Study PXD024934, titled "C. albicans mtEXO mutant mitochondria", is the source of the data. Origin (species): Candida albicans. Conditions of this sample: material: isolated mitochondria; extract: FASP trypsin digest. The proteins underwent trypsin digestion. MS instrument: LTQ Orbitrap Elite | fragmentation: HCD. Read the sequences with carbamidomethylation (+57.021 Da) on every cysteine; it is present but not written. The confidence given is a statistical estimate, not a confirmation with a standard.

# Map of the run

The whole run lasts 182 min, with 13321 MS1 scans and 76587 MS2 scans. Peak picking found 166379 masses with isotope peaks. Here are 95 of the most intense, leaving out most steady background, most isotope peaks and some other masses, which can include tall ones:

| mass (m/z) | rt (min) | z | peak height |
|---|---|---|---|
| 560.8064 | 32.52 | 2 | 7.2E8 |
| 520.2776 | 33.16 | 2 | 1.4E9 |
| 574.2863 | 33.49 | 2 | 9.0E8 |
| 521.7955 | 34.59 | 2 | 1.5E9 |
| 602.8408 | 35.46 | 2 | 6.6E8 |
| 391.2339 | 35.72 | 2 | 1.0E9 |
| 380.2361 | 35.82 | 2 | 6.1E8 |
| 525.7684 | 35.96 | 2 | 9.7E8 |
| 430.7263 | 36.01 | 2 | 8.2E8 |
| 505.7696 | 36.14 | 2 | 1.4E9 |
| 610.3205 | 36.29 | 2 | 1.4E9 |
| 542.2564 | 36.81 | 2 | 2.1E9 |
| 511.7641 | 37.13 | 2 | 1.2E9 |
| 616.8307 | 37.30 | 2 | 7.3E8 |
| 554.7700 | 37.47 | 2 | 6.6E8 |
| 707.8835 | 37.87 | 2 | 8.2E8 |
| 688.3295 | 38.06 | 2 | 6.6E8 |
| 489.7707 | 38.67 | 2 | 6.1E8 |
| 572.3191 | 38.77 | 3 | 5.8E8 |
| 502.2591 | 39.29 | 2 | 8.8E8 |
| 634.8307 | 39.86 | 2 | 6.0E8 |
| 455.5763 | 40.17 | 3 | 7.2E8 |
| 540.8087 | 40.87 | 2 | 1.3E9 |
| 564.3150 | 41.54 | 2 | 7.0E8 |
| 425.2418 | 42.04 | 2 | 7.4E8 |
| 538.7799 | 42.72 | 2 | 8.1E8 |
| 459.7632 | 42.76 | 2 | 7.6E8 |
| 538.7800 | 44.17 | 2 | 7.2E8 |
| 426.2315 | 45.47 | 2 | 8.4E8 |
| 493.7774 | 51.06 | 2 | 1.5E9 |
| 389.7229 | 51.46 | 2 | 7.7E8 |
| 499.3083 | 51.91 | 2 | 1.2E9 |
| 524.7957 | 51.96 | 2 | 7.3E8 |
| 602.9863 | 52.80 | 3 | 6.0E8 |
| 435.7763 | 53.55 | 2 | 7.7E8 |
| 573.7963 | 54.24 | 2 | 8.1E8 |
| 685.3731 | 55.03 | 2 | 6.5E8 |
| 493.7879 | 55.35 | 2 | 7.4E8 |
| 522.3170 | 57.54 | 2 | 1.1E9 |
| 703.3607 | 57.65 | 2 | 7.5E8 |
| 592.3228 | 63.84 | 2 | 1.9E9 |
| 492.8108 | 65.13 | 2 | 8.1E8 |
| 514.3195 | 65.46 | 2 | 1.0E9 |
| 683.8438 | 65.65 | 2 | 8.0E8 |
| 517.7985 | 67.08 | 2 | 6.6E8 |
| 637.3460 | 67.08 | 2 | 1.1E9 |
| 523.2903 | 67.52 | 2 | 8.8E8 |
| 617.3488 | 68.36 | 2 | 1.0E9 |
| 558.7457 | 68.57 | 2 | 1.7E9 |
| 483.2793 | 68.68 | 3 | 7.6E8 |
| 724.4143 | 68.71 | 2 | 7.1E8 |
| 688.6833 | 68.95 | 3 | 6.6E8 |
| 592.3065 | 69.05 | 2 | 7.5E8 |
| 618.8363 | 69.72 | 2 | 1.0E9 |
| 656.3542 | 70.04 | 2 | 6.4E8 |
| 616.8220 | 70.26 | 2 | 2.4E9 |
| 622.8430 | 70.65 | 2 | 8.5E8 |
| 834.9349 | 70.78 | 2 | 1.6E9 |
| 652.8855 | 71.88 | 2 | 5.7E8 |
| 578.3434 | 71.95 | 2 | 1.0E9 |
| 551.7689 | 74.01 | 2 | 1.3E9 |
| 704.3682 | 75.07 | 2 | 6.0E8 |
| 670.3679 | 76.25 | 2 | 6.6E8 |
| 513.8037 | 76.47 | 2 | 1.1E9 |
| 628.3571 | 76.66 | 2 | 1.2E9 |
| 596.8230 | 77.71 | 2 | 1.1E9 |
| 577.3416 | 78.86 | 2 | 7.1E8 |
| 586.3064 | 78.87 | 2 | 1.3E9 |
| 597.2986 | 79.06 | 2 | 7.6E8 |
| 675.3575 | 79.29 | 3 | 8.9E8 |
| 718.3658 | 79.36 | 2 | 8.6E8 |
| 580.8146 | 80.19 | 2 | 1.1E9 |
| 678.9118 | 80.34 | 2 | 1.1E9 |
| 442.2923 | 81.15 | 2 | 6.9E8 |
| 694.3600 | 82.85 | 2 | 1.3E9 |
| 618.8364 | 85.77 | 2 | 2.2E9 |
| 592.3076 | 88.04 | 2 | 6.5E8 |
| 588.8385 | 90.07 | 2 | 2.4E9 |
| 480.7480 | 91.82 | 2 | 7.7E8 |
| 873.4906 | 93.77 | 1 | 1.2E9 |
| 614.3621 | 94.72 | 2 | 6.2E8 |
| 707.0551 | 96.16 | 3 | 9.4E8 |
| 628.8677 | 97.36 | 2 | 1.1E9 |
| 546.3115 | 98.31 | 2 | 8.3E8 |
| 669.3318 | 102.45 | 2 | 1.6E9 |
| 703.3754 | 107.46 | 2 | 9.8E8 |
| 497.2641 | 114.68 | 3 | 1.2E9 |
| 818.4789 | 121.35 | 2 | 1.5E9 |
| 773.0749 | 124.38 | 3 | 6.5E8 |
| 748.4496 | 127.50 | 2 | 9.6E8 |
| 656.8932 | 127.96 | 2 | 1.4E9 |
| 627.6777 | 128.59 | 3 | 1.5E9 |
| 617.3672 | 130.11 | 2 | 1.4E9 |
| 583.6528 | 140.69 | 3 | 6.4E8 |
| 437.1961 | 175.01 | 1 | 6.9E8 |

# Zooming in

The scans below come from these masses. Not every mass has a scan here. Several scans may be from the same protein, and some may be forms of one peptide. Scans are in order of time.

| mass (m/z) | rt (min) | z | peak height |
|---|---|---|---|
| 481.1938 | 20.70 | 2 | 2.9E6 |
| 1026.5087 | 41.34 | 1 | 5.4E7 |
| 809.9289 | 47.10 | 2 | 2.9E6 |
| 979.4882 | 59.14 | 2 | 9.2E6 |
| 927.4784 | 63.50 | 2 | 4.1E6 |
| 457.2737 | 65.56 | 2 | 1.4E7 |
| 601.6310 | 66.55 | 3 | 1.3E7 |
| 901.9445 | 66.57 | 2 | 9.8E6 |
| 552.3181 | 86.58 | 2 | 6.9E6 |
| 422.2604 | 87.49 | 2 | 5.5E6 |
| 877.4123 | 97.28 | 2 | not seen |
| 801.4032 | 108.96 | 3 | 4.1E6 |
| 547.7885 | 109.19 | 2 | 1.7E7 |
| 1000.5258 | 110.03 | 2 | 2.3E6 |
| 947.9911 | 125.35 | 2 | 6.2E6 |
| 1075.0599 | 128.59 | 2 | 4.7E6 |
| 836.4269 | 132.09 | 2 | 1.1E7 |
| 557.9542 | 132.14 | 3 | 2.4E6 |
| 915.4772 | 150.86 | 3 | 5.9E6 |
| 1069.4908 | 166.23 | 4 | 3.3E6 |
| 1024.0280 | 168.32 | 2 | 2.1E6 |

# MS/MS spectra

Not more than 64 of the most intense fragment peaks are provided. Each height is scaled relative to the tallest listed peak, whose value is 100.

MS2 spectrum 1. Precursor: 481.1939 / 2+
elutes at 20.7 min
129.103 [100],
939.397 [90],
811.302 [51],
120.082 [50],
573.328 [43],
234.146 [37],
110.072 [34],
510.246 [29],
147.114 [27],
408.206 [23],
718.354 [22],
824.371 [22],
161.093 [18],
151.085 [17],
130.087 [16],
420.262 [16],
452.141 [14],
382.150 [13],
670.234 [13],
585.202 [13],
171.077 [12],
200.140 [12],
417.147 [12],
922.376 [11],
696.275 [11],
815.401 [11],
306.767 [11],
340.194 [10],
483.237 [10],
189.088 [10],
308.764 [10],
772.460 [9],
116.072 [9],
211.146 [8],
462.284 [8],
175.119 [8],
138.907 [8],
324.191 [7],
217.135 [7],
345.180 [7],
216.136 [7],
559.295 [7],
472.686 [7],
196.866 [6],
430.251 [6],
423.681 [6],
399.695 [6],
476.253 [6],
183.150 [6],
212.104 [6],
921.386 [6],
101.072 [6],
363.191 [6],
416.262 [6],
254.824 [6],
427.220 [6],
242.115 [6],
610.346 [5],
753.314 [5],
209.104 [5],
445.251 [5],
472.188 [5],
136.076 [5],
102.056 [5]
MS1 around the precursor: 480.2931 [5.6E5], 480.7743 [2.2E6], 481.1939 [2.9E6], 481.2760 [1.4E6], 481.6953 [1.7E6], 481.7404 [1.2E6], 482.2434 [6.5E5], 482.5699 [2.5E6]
Explained peaks: nothing assigned
Sequence: none found

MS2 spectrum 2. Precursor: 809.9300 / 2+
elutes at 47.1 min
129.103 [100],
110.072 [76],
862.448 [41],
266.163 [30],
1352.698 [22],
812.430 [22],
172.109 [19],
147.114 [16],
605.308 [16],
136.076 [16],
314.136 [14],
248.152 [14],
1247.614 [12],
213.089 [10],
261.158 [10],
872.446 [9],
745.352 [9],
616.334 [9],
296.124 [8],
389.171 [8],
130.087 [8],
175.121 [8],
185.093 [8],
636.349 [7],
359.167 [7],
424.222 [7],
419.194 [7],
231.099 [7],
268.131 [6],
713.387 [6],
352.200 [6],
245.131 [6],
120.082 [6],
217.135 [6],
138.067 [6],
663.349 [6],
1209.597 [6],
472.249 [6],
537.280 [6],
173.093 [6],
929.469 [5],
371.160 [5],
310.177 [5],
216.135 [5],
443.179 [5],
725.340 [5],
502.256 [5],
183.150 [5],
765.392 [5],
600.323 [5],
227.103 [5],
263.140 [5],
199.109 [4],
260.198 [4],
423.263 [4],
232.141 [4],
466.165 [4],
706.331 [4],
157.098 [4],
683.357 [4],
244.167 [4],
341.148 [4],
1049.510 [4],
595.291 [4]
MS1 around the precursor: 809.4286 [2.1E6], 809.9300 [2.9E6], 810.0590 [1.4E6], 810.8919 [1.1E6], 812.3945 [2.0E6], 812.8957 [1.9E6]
Explained peaks: 147.114 (y1 +K), 261.158 (y2 +N), 424.222 (y3 +Y), 1352.698 (y11), 266.163 (b2 +HK), 129.103 (y1-H2O), 130.087 (y1-NH3), 248.152 (b2-H2O), 600.323 (internal PFNIQ), 110.072 (Imm-H), 120.082 (Imm-F), 136.076 (Imm-Y)
Sequence: HKPFNIQTEVYNK at M+1 (moderate)

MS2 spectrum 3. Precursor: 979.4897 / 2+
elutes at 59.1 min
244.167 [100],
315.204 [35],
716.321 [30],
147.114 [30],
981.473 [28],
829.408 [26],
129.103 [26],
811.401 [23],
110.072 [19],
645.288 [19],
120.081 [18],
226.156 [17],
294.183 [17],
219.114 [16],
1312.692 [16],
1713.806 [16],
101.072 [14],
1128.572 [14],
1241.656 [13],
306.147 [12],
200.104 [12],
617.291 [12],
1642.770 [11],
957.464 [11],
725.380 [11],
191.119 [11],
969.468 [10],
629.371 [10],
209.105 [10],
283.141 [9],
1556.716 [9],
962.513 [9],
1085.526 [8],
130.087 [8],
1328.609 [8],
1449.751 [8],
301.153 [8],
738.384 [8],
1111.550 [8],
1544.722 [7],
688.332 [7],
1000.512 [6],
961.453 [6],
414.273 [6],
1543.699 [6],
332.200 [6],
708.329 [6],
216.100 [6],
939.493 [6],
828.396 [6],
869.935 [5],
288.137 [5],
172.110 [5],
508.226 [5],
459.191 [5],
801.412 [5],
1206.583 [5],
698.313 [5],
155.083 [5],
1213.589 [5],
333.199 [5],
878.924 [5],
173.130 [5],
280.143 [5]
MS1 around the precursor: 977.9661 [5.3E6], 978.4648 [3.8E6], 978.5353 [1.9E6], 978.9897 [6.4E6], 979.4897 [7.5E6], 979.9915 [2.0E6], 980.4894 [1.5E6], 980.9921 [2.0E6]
Explained peaks: 147.114 (y1 +K), 244.167 (y2 +P), 315.204 (y3 +A), 414.273 (y4 +V), 629.371 (y6 +SQ), 1000.512 (y9 +QQD), 1128.572 (y10 +Q), 1241.656 (y11 +I), 1312.692 (y12 +A), 1449.751 (y13 +H), 725.380 (y13(2+)), 869.935 (y16(2+) +SMA), 219.114 (b2 +FA), 306.147 (b3 +S), 508.226 (b5 +MA), 645.288 (b6 +H), 716.321 (b7 +A), 829.408 (b8 +I), 957.464 (b9 +Q), 1085.526 (b10 +Q), 1213.589 (b11 +Q), 1328.609 (b12 +D), 708.329 (b13(2+) +S), 1543.699 (b14 +Q), 1642.770 (b15 +V), 1713.806 (b16 +A), 129.103 (y1-H2O), 130.087 (y1-NH3), 226.156 (y2-H2O), 1111.550 (y10-NH3), 288.137 (b3-H2O), 698.313 (b7-H2O), 811.401 (b8-H2O), 191.119 (a2), 617.291 (a6), 688.332 (a7), 801.412 (a8), 209.105 (internal AH), 216.100 (internal SQ), 280.143 (internal AHA), 101.072 (Imm-Q), 110.072 (Imm-H), 120.081 (Imm-F)
Sequence: FASMAHAIQQQDSQVAPK at M+1 (very strong)

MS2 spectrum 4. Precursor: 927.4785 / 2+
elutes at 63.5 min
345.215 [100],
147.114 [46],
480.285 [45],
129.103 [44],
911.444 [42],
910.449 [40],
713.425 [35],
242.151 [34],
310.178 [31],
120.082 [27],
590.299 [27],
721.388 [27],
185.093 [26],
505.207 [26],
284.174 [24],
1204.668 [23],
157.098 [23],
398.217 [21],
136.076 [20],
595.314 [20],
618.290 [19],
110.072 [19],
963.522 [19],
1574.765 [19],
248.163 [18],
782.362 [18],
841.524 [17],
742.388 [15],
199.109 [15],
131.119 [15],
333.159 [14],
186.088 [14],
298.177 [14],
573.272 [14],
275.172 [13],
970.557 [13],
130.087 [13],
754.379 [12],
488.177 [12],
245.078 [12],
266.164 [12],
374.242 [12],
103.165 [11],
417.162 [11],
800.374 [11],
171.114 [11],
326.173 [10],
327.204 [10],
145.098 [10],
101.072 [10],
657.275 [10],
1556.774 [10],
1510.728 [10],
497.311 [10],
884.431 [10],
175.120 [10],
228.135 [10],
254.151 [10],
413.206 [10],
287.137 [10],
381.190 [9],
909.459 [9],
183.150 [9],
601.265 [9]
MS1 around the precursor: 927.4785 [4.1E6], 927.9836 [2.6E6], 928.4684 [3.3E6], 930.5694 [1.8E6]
Explained peaks: 147.114 (y1 +K), 248.163 (y2 +T), 345.215 (y3 +P), 713.425 (y7), 841.524 (y8 +K), 970.557 (y9 +E), 721.388 (y13(2+)), 1556.774 (y14 +D), 185.093 (b2 +SP), 298.177 (b3 +I), 413.206 (b4 +D), 657.275 (b6 +ED), 129.103 (y1-H2O), 130.087 (y1-NH3), 327.204 (y3-H2O), 157.098 (a2), 326.173 (internal PID)
Sequence: SPIDEDNLEKPGTIPTK (very strong)

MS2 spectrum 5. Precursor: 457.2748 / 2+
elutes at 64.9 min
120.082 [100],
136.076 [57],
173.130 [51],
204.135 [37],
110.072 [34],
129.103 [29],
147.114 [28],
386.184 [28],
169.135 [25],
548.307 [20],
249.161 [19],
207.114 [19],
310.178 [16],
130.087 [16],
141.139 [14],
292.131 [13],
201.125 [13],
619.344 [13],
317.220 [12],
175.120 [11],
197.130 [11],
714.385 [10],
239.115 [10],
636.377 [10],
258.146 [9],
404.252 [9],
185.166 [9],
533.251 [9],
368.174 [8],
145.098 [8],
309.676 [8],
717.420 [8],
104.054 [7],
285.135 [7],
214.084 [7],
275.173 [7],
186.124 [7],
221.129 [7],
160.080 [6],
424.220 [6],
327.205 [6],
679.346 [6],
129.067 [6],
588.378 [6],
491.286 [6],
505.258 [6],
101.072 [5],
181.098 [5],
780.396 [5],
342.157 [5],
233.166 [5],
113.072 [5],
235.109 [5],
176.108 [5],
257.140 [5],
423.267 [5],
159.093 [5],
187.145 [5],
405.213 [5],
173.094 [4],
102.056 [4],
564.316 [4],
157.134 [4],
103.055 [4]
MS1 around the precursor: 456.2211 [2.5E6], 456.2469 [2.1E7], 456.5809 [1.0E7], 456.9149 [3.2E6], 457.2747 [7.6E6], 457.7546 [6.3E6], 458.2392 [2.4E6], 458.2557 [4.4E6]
Explained peaks: 147.114 (y1 +K), 310.178 (y2 +Y), 423.267 (y3 +I), 491.286 (b4), 129.103 (y1-H2O), 130.087 (y1-NH3), 197.130 (b2-H2O), 187.145 (a2), 136.076 (Imm-Y)
Sequence: LTIYIYK (weak)
Likely also present: FTHFLTAGSSIGK, 3+, precursor 455.91. Ions: 204.135 (y2), 317.220 (y3), 386.184 (b3), 404.252 (y4), 533.251 (b4), 548.307 (y6), 619.344 (y7)

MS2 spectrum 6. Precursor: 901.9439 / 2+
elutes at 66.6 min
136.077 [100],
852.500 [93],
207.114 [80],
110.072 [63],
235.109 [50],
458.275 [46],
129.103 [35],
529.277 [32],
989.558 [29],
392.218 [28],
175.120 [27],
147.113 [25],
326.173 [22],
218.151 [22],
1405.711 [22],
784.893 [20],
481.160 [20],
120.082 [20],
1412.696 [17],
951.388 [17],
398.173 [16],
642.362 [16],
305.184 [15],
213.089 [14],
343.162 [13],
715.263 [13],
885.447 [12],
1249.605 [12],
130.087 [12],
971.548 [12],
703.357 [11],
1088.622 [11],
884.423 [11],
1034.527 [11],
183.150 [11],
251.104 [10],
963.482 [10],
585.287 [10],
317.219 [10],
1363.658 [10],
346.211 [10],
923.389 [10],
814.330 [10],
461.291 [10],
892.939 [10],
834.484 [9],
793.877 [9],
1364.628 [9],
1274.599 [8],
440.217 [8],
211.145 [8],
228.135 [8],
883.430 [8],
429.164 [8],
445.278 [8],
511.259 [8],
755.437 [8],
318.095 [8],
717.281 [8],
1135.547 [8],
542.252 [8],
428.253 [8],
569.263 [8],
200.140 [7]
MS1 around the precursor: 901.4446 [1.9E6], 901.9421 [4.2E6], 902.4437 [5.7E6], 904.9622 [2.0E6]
Explained peaks: 147.113 (y1 +K), 218.151 (y2 +A), 305.184 (y3 +S), 392.218 (y4 +S), 529.277 (y5 +H), 642.362 (y6 +L), 755.437 (y7 +L), 852.500 (y8 +P), 989.558 (y9 +H), 1088.622 (y10 +V), 1405.711 (y13 +SDD), 703.357 (y13(2+)), 784.893 (y14(2+) +Y), 235.109 (b2 +SF), 398.173 (b3 +Y), 715.263 (b6 +SDD), 814.330 (b7 +V), 951.388 (b8 +H), 1274.599 (b11 +PLL), 129.103 (y1-H2O), 130.087 (y1-NH3), 200.140 (y2-H2O), 511.259 (y5-H2O), 834.484 (y8-H2O), 971.548 (y9-H2O), 207.114 (a2), 923.389 (a8), 892.939 (p-H2O(2+)), 183.150 (internal PL-CO), 211.145 (internal PL), 251.104 (internal YS), 318.095 (internal SDD), 461.291 (internal HPLL), 481.160 (internal YSDD), 110.072 (Imm-H), 120.082 (Imm-F), 136.077 (Imm-Y)
Sequence: SFYSDDVHPLLHSSAK (very strong)

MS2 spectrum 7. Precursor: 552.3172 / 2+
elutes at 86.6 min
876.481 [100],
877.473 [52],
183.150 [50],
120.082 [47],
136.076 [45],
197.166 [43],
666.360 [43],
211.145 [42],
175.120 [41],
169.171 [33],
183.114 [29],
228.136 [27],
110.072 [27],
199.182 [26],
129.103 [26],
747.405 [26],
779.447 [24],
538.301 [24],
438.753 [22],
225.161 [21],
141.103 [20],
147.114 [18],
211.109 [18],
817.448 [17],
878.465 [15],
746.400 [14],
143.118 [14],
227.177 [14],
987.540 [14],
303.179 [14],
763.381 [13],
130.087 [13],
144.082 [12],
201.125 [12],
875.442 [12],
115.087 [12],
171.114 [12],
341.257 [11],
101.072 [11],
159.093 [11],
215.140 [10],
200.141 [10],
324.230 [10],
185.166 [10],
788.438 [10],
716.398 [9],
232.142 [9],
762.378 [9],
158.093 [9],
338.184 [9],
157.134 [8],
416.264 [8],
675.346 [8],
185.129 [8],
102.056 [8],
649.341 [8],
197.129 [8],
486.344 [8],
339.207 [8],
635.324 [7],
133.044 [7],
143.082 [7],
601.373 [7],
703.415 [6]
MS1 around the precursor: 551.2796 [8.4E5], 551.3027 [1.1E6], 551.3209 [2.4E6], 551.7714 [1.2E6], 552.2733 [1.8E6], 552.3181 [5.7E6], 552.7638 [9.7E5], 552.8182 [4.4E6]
Explained peaks: 175.120 (y1 +R), 338.184 (y2 +Y), 538.301 (y4 +SI), 666.360 (y5 +Q), 779.447 (y6 +L), 438.753 (y7(2+) +P), 228.136 (b2 +LN), 158.093 (y1-NH3), 211.109 (b2-NH3), 200.141 (a2), 339.207 (internal PLQ), 101.072 (Imm-Q), 136.076 (Imm-Y)
Sequence: LNPLQSIYR (very strong)
Likely also present: LGLTDDVIVR, 2+, precursor 550.82. Ions: 171.114 (b2), 486.344 (y4), 601.373 (y5), 716.398 (y6), 817.448 (y7)

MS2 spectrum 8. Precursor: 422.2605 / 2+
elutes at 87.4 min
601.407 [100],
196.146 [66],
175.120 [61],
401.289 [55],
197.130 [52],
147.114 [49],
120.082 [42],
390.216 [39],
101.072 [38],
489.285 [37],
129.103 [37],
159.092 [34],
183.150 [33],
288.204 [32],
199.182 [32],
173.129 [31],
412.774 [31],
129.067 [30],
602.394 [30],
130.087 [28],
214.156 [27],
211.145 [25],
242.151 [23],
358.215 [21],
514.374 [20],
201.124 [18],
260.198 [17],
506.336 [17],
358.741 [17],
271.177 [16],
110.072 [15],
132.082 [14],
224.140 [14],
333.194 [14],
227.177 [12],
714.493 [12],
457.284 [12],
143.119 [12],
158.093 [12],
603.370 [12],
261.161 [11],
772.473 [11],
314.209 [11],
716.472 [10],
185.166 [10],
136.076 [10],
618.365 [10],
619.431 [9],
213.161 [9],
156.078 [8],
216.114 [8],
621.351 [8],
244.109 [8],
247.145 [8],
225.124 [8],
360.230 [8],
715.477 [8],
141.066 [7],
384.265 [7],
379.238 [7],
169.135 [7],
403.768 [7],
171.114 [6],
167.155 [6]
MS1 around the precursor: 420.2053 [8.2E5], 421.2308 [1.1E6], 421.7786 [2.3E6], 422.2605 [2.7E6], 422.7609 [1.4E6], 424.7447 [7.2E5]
Explained peaks: 147.114 (y1 +K), 333.194 (y2 +W), 390.216 (y3 +G), 489.285 (y4 +V), 772.473 (y7 +GLL), 129.067 (b2 +AG), 242.151 (b3 +L), 129.103 (y1-H2O), 130.087 (y1-NH3), 224.140 (b3-H2O), 101.072 (a2), 214.156 (a3), 159.092 (Imm-W)
Sequence: AGLLVGWK (very strong)

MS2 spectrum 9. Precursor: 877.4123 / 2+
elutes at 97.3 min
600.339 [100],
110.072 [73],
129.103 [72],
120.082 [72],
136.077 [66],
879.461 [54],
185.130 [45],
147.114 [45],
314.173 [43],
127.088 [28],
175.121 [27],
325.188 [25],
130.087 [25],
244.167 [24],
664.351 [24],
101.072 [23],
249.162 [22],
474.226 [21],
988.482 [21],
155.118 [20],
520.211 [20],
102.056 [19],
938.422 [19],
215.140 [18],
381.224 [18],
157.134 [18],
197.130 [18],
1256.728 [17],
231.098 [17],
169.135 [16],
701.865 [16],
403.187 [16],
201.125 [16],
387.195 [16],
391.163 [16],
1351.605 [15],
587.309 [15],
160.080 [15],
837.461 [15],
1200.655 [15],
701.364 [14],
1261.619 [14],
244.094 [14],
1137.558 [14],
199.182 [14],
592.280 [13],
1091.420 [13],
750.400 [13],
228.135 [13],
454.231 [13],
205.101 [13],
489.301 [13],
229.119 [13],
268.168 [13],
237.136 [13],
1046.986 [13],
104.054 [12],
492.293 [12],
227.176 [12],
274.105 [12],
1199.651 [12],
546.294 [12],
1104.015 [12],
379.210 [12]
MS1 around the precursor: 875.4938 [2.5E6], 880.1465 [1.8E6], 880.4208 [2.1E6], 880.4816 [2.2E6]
Explained peaks: 147.114 (y1 +K), 244.167 (y2 +P), 381.224 (y3 +H), 988.482 (y8), 391.163 (b4), 129.103 (y1-H2O), 130.087 (y1-NH3), 205.101 (a2), 274.105 (internal TGD), 102.056 (Imm-E), 104.054 (Imm-M), 110.072 (Imm-H), 120.082 (Imm-F), 136.077 (Imm-Y)
Sequence: MTTGDFIEDSLYHPK (strong)

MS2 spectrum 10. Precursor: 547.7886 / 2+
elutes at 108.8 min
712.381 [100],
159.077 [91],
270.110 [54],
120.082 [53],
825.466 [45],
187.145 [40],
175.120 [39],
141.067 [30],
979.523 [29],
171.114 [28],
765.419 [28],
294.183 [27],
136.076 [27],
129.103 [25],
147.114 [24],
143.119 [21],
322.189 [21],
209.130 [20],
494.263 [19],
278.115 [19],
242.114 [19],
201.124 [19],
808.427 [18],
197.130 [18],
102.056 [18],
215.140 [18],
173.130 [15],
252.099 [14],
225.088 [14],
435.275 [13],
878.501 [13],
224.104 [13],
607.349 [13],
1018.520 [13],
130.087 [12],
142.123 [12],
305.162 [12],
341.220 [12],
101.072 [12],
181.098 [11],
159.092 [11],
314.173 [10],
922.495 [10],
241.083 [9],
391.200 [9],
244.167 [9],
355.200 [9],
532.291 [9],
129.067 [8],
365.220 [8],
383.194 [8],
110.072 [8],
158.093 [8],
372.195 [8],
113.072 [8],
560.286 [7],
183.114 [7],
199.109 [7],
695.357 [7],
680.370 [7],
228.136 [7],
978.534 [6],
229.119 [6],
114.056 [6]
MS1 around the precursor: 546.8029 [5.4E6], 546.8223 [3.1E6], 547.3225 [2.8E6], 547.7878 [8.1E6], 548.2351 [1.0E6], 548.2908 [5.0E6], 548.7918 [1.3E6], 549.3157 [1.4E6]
Explained peaks: nothing assigned
Sequence: none found

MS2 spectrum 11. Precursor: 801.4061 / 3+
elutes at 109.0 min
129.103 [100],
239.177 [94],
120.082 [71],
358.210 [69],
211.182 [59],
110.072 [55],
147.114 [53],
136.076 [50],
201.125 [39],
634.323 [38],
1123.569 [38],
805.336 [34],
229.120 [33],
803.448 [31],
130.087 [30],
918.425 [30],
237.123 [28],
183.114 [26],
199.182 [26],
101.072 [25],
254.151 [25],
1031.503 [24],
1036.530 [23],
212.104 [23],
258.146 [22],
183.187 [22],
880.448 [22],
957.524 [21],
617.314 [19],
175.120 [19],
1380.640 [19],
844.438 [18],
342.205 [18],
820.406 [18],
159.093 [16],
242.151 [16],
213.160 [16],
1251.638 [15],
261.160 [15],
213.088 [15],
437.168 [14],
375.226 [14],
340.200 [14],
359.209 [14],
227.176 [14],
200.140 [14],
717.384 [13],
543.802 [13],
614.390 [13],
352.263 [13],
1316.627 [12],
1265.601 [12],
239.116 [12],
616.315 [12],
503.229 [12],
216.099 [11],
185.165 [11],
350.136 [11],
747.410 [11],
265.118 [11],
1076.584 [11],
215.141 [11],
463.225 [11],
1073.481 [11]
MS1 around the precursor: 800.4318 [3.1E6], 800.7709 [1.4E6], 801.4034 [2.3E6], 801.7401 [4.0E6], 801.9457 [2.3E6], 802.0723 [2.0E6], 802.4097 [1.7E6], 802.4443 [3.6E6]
Explained peaks: 147.114 (y1 +K), 634.323 (y5), 747.410 (y6 +L), 543.802 (y9(2+) +PNK), 1316.627 (y11 +DD), 265.118 (b2 +TY), 503.229 (b4 +TH), 616.315 (b5 +L), 844.438 (b7 +ID), 129.103 (y1-H2O), 130.087 (y1-NH3), 258.146 (y2-NH3), 237.123 (a2), 340.200 (internal PNK), 342.205 (internal LID), 101.072 (Imm-Q), 110.072 (Imm-H), 120.082 (Imm-F), 136.076 (Imm-Y)
Sequence: TYTHLIDELDDPNKLPDFQK (strong)

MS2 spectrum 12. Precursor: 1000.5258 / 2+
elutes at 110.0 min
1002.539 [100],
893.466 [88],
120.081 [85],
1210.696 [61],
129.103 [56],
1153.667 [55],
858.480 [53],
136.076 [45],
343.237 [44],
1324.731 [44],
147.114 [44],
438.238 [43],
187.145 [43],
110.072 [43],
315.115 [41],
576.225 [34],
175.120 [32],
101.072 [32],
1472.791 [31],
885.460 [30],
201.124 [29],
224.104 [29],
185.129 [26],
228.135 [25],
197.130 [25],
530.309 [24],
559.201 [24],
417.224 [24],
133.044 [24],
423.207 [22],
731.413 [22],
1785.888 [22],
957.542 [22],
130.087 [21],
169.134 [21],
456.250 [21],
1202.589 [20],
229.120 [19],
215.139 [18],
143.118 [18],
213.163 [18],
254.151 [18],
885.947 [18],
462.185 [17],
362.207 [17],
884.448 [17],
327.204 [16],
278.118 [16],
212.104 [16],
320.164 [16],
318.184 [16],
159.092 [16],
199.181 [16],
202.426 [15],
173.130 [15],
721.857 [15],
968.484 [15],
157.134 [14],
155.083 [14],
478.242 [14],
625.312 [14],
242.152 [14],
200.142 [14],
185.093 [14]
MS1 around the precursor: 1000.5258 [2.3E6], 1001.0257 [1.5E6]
Explained peaks: 175.120 (y1 +R), 417.224 (y3 +QN), 530.309 (y4 +L), 858.480 (y7 +QTV), 957.542 (y8 +V), 1153.667 (y10 +PV), 1210.696 (y11 +G), 1324.731 (y12 +N), 1785.888 (y16), 893.466 (y16(2+)), 215.139 (b2 +TI), 884.448 (y16-H2O(2+)), 197.130 (b2-H2O), 187.145 (a2), 254.151 (internal GPV), 315.115 (internal PGC), 327.204 (internal VVQ), 576.225 (internal PGCFN), 101.072 (Imm-Q), 120.081 (Imm-F), 133.044 (Imm-C(cam))
Sequence: TIPGCFNGPVVQTVLQNR (very strong)

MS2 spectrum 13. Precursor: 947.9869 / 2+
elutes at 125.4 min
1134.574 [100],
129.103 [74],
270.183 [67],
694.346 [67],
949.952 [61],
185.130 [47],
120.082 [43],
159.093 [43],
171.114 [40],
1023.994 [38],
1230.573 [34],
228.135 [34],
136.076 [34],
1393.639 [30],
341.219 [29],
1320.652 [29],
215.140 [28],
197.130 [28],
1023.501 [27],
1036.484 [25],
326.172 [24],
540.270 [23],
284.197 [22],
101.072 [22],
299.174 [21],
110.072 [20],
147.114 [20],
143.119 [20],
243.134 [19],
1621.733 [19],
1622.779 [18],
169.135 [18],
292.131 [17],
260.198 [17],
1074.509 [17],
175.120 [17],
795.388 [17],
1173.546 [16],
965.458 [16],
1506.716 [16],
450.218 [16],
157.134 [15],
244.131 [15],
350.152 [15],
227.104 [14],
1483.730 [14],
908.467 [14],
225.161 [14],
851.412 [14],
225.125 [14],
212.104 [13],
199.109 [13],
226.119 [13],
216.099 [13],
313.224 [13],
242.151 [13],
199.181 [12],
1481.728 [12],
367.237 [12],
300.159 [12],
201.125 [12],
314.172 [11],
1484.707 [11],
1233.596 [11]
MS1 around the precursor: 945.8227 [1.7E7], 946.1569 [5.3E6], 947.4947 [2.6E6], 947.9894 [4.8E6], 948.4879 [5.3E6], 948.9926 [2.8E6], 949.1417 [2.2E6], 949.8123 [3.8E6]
Explained peaks: 147.114 (y1 +K), 694.346 (y6), 795.388 (y7 +T), 908.467 (y8 +L), 1134.574 (y10 +PE), 1320.652 (y11 +W), 1483.730 (y12 +Y), 185.130 (b2 +IA), 284.197 (b3 +V), 129.103 (y1-H2O), 157.134 (a2), 299.174 (internal AVQ), 101.072 (Imm-Q), 120.082 (Imm-F), 136.076 (Imm-Y), 159.093 (Imm-W)
Sequence: IAVQYWPELTPESSFK (very strong)

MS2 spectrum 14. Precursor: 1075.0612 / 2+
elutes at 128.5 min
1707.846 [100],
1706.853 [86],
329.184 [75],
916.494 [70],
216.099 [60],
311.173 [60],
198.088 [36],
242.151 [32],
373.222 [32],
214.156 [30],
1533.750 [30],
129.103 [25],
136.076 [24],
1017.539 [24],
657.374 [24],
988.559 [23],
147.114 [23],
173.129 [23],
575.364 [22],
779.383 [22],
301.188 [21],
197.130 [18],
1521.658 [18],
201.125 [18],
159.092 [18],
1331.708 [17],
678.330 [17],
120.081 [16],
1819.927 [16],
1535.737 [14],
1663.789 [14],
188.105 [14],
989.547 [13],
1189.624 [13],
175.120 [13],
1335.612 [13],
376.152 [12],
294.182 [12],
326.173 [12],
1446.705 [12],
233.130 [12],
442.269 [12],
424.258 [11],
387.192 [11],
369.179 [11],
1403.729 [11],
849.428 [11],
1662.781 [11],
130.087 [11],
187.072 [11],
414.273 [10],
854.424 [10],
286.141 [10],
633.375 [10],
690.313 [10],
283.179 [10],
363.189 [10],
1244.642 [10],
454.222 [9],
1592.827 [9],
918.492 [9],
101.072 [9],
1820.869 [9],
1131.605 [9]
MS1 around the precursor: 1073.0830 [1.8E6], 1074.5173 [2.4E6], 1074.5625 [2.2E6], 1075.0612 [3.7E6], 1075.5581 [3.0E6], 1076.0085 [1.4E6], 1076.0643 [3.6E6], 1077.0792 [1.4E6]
Explained peaks: 175.120 (y1 +R), 373.222 (y3 +PT), 633.375 (y5 +FI), 916.494 (y8 +PGE), 1017.539 (y9 +T), 1331.708 (y12 +SNL), 1706.853 (y15 +PYD), 1819.927 (y16 +L), 216.099 (b2 +NT), 329.184 (b3 +I), 442.269 (b4 +L), 198.088 (b2-H2O), 311.173 (b3-H2O), 424.258 (b4-H2O), 188.105 (a2), 301.188 (a3), 414.273 (a4), 187.072 (internal GE), 376.152 (internal PYD), 690.313 (internal PYDSNL), 120.081 (Imm-F), 136.076 (Imm-Y), 1707.846 (y15 M+1)
Sequence: NTILPYDSNLTPGEFIPTR at M+1 (very strong)

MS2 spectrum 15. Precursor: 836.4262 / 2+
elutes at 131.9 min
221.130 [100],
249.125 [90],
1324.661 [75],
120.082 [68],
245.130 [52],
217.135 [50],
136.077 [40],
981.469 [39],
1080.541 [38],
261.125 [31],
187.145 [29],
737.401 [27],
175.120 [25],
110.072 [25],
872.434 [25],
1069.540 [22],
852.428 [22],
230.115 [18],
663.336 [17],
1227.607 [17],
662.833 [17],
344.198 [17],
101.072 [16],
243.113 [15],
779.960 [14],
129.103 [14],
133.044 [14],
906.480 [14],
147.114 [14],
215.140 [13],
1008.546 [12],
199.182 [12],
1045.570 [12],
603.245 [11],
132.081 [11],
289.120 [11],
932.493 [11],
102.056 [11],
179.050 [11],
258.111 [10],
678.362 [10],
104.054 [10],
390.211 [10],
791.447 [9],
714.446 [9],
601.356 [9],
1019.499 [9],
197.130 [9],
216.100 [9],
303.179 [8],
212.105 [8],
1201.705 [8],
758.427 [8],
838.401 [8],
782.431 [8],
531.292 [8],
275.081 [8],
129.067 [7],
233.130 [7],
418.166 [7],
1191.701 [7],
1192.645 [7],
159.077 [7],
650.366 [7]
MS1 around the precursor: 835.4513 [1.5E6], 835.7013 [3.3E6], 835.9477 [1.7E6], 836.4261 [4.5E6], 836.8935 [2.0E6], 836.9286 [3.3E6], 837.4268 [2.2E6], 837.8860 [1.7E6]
Explained peaks: 175.120 (y1 +R), 303.179 (y2 +Q), 390.211 (y3 +S), 650.366 (y5 +FI), 737.401 (y6 +S), 852.428 (y7 +D), 981.469 (y8 +E), 1080.541 (y9 +V), 1227.607 (y10 +F), 1324.661 (y11 +P), 662.833 (y11(2+)), 249.125 (b2 +TF), 221.130 (a2), 197.130 (internal VP), 216.100 (internal SQ), 217.135 (internal PF-CO), 245.130 (internal PF), 344.198 (internal FVP), 101.072 (Imm-Q), 102.056 (Imm-E), 120.082 (Imm-F), 663.336 (y11(2+) M+1)
Sequence: TFVPFVEDSFISQR (very strong)

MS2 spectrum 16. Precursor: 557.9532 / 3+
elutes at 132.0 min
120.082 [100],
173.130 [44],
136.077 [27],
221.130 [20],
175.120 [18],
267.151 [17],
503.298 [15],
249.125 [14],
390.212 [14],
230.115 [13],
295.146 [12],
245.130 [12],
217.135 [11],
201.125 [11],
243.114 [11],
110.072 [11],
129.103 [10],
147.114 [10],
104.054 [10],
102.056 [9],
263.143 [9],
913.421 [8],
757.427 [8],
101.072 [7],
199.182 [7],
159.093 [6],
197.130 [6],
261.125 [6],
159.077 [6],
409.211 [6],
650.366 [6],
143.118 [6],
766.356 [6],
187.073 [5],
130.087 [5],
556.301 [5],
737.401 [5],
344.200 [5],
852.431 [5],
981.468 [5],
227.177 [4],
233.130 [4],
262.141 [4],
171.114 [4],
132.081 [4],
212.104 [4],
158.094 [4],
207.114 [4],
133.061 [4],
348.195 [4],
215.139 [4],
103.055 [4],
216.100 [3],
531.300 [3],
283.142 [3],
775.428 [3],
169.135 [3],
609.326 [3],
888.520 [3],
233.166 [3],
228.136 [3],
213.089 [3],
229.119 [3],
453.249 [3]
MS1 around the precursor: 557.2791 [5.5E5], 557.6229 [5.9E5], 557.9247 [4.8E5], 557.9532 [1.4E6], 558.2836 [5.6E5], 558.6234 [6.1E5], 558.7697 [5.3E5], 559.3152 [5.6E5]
The same neutral mass as scan 15, in a different charge state and at about the same time. The peaks in common include that scan's b2, y1, y3, y5, y6, y7 and y8.
Explained peaks: 175.120 (y1 +R), 390.212 (y3 +SQ), 503.298 (y4 +I), 650.366 (y5 +F), 737.401 (y6 +S), 852.431 (y7 +D), 981.468 (y8 +E), 249.125 (b2 +TF), 348.195 (b3 +V), 158.094 (y1-NH3), 221.130 (a2), 344.200 (internal FVP), 101.072 (Imm-Q), 102.056 (Imm-E), 120.082 (Imm-F)
Sequence: TFVPFVEDSFISQR (very strong)

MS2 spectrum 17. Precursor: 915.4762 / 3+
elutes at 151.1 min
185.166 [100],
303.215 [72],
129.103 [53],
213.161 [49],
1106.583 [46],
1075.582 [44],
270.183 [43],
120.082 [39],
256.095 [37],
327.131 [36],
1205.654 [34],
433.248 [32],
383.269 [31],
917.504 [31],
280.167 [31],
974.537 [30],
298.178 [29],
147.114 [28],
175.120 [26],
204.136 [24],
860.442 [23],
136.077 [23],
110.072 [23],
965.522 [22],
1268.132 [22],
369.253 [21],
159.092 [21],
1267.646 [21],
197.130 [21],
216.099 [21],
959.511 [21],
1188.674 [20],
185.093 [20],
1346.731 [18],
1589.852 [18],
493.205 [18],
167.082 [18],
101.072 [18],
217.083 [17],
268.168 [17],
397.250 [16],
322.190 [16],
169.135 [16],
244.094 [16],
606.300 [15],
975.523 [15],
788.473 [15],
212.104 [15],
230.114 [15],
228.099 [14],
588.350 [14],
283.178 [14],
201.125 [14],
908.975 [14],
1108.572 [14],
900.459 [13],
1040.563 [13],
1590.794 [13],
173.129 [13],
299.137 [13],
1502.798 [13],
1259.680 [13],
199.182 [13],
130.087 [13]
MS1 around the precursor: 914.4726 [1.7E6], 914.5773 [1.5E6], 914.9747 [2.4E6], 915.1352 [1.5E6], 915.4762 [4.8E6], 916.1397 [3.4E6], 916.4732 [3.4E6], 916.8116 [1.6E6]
Explained peaks: nothing assigned
Sequence: no peptide assigned

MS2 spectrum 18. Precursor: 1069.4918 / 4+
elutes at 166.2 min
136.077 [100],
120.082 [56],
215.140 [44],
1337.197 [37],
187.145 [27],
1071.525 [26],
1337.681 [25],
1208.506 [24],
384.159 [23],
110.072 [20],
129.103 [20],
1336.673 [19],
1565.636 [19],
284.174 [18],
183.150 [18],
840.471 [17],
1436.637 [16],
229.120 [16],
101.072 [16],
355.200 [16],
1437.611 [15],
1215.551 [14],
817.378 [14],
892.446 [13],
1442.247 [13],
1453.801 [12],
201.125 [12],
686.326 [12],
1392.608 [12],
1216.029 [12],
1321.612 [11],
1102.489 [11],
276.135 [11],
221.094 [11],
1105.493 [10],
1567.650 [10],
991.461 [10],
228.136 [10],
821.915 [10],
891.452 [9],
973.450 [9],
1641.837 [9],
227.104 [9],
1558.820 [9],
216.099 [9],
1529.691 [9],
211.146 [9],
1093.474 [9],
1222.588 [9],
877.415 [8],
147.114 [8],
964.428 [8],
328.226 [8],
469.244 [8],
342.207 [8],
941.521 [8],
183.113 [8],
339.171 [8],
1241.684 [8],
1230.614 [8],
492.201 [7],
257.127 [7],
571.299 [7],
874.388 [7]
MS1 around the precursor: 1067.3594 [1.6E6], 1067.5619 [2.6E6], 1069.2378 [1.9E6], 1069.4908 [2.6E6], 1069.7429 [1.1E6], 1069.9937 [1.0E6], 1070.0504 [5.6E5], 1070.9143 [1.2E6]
Explained peaks: 147.114 (y1 +K), 284.174 (y2 +H), 571.299 (y4 +TW), 686.326 (y5 +D), 817.378 (y6 +M), 964.428 (y7 +F), 1093.474 (y8 +E), 1208.506 (y9 +D), 1321.612 (y10 +I), 1436.637 (y11 +D), 1565.636 (y12 +E), 1529.691 (y24(2+)), 221.094 (b2 +YG), 384.159 (b3 +Y), 874.388 (b7), 973.450 (b8 +V), 1102.489 (b9 +E), 1215.551 (b10 +I), 129.103 (y1-H2O), 201.125 (internal VE-CO), 216.099 (internal SQ), 227.104 (internal PE), 228.136 (internal QV), 229.120 (internal VE), 257.127 (internal QQ), 276.135 (internal FQ), 342.207 (internal VEI), 355.200 (internal PEK), 101.072 (Imm-Q), 110.072 (Imm-H), 120.082 (Imm-F), 136.077 (Imm-Y)
Sequence: YGYFSQQVEIFQPEKPFDYNNIEDIDEFMDTWHK at M+2 (strong)

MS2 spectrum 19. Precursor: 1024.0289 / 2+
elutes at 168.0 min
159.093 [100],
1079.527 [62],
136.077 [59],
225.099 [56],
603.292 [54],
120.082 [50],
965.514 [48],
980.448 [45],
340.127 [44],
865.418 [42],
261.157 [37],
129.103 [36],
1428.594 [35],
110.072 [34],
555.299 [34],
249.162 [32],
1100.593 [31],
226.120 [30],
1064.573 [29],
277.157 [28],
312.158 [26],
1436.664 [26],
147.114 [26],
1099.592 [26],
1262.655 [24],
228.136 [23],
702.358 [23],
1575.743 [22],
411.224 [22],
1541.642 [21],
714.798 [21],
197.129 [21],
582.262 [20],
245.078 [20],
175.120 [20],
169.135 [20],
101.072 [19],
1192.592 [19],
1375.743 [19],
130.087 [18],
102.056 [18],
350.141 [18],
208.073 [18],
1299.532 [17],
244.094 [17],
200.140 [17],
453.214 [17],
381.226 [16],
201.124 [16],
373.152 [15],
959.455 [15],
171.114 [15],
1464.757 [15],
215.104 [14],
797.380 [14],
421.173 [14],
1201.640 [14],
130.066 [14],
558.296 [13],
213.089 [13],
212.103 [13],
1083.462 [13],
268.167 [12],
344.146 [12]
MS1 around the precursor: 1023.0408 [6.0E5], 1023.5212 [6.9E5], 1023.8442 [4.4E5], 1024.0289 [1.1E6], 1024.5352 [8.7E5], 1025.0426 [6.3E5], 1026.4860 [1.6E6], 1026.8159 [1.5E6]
Explained peaks: 147.114 (y1 +K), 261.157 (y2 +N), 555.299 (y4 +FF), 965.514 (y8), 277.157 (b2 +IY), 129.103 (y1-H2O), 130.087 (y1-NH3), 249.162 (a2), 312.158 (internal VPD), 373.152 (internal WAD), 411.224 (internal VVPD), 421.173 (internal ADYA), 558.296 (internal PDVVF), 120.082 (Imm-F), 136.077 (Imm-Y), 159.093 (Imm-W)
Sequence: IYWADYAVVPDVVFFNK at M+1 (moderate)

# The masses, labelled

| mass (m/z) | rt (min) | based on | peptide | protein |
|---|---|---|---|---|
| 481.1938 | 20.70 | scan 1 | not assigned | - |
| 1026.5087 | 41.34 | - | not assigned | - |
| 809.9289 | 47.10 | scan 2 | HKPFNIQTEVYNK at M+1 (uncertain) | AOX1, if the peptide is right |
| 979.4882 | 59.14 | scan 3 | FASMAHAIQQQDSQVAPK at M+1 | Protein arginine methyltransferase NDUFAF7 (Q5APE5) |
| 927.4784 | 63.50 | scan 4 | SPIDEDNLEKPGTIPTK | AOX1 |
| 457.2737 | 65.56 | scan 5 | LTIYIYK (only a guess) | Utp21 specific WD40 associated putative domain family protein (A0A8H6BXQ4), if the peptide is right |
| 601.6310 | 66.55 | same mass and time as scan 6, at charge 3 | SFYSDDVHPLLHSSAK | Protein arginine methyltransferase NDUFAF7 (Q5APE5) |
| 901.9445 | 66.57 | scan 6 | SFYSDDVHPLLHSSAK | Protein arginine methyltransferase NDUFAF7 (Q5APE5) |
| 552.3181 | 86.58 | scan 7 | LNPLQSIYR | Protein arginine methyltransferase NDUFAF7 (Q5APE5) |
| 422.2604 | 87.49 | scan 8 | AGLLVGWK | Ubiquinone-binding protein (A0A1D8PNQ2) |
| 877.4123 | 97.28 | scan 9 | MTTGDFIEDSLYHPK | Protein arginine methyltransferase NDUFAF7 (Q5APE5) |
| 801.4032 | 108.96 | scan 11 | TYTHLIDELDDPNKLPDFQK | AOX1 |
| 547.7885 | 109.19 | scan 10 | not assigned | - |
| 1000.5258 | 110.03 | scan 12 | TIPGCFNGPVVQTVLQNR | Protein arginine methyltransferase NDUFAF7 (Q5APE5) |
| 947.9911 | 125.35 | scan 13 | IAVQYWPELTPESSFK | AOX1 |
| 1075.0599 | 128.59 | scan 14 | NTILPYDSNLTPGEFIPTR at M+1 | Protein arginine methyltransferase NDUFAF7 (Q5APE5) |
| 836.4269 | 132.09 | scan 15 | TFVPFVEDSFISQR | Ubiquinone-binding protein (A0A1D8PNQ2) |
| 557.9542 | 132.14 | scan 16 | TFVPFVEDSFISQR | Ubiquinone-binding protein (A0A1D8PNQ2) |
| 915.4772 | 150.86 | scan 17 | not assigned | - |
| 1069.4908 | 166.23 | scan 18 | YGYFSQQVEIFQPEKPFDYNNIEDIDEFMDTWHK at M+2 | Protein arginine methyltransferase NDUFAF7 (Q5APE5) |
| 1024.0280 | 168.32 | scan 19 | IYWADYAVVPDVVFFNK at M+1 (uncertain) | Enoyl reductase (ER) domain-containing protein (A0A1D8PMM8), if the peptide is right |

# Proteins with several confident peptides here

- Scans 3, 6, 7, 9, 12, 14 and 18: 7 peptides of Protein arginine methyltransferase NDUFAF7 (CAALFM_C109570WA, Q5APE5). These scans cover residues 44-52, 90-138, 160-177, 381-396, 401-419 and 447-464 of its 540 residues.
- Scans 4, 11 and 13: 3 peptides of Alternative oxidase 1, mitochondrial (AOX1, O93853). These scans cover residues 58-74, 276-295 and 301-316 of its 379 residues. Scan 2 may belong here too.
- Scans 8, 15 and 16: 2 peptides of Ubiquinone-binding protein (CAALFM_C503530CA, A0A1D8PNQ2). These scans cover residues 52-65 and 74-81 of its 181 residues.